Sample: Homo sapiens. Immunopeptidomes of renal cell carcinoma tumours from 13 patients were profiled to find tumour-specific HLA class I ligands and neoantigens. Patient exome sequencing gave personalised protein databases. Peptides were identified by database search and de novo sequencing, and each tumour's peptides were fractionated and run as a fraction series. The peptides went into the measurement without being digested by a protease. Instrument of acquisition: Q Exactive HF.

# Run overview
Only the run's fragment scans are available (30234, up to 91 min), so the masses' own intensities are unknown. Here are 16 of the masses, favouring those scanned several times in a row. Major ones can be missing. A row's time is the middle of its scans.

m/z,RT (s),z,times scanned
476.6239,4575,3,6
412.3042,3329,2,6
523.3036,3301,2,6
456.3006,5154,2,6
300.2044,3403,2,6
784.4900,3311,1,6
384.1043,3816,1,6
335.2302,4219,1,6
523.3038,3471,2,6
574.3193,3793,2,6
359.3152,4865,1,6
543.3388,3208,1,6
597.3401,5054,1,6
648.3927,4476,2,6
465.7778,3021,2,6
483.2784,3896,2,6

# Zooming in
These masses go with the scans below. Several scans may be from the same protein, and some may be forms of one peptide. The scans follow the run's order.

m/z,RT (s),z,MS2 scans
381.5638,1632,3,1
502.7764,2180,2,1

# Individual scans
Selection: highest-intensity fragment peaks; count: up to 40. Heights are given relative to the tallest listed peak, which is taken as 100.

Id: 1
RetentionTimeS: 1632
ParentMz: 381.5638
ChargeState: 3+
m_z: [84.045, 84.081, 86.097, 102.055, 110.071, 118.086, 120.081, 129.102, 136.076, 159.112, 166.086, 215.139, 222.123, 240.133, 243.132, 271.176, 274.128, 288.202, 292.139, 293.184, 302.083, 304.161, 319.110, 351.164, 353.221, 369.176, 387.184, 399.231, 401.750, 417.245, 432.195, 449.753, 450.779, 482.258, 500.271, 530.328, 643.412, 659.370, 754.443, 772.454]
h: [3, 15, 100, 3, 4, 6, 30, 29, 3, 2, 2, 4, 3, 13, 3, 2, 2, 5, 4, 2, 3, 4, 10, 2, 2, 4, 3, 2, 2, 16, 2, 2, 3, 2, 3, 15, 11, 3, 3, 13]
Candidate: IEKELLERL - 0.98
Annotated peaks:
84.045 → imm. E-18
84.081 → imm. K-17
86.097 → imm. L/I
102.055 → imm. E
215.139 → a2
243.132 → b2
271.176 → y2-17
288.202 → y2
353.221 → b3-18
369.176 → int(EKE-18)
387.184 → int(EKE)
399.231 → y3-18
417.245 → y3
450.779 → y7(2+)
482.258 → b4-18
500.271 → b4
530.328 → y4
643.412 → y5
754.443 → y6-18
772.454 → y6

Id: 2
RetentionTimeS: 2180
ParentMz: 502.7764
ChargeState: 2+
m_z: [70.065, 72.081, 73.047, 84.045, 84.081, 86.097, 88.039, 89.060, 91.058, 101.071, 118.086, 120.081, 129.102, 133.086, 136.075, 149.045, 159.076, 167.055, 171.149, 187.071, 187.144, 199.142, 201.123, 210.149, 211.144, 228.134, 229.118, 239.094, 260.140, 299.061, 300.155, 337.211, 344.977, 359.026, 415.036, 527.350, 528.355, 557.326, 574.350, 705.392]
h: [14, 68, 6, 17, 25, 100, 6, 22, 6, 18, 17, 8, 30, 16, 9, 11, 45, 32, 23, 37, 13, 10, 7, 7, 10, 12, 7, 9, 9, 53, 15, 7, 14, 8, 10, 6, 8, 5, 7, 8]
Candidate: DALMKSLQV - 0.98
Annotated peaks:
72.081 → imm. V
84.045 → imm. Q-17
84.081 → imm. K-17
86.097 → imm. L/I
88.039 → a1
101.071 → imm. Q
118.086 → y1
159.076 → a2
187.071 → b2
201.123 → int(SL)
228.134 → y2-18
229.118 → y2-17
260.140 → int(MK)
300.155 → b3
557.326 → y5-17
574.350 → y5
705.392 → y6

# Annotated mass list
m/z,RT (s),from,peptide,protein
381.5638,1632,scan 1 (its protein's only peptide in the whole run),IEKELLERL,MAK16 (rests on one peptide)
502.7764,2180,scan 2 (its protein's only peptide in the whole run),DALMKSLQV,GRSF1 (rests on one peptide)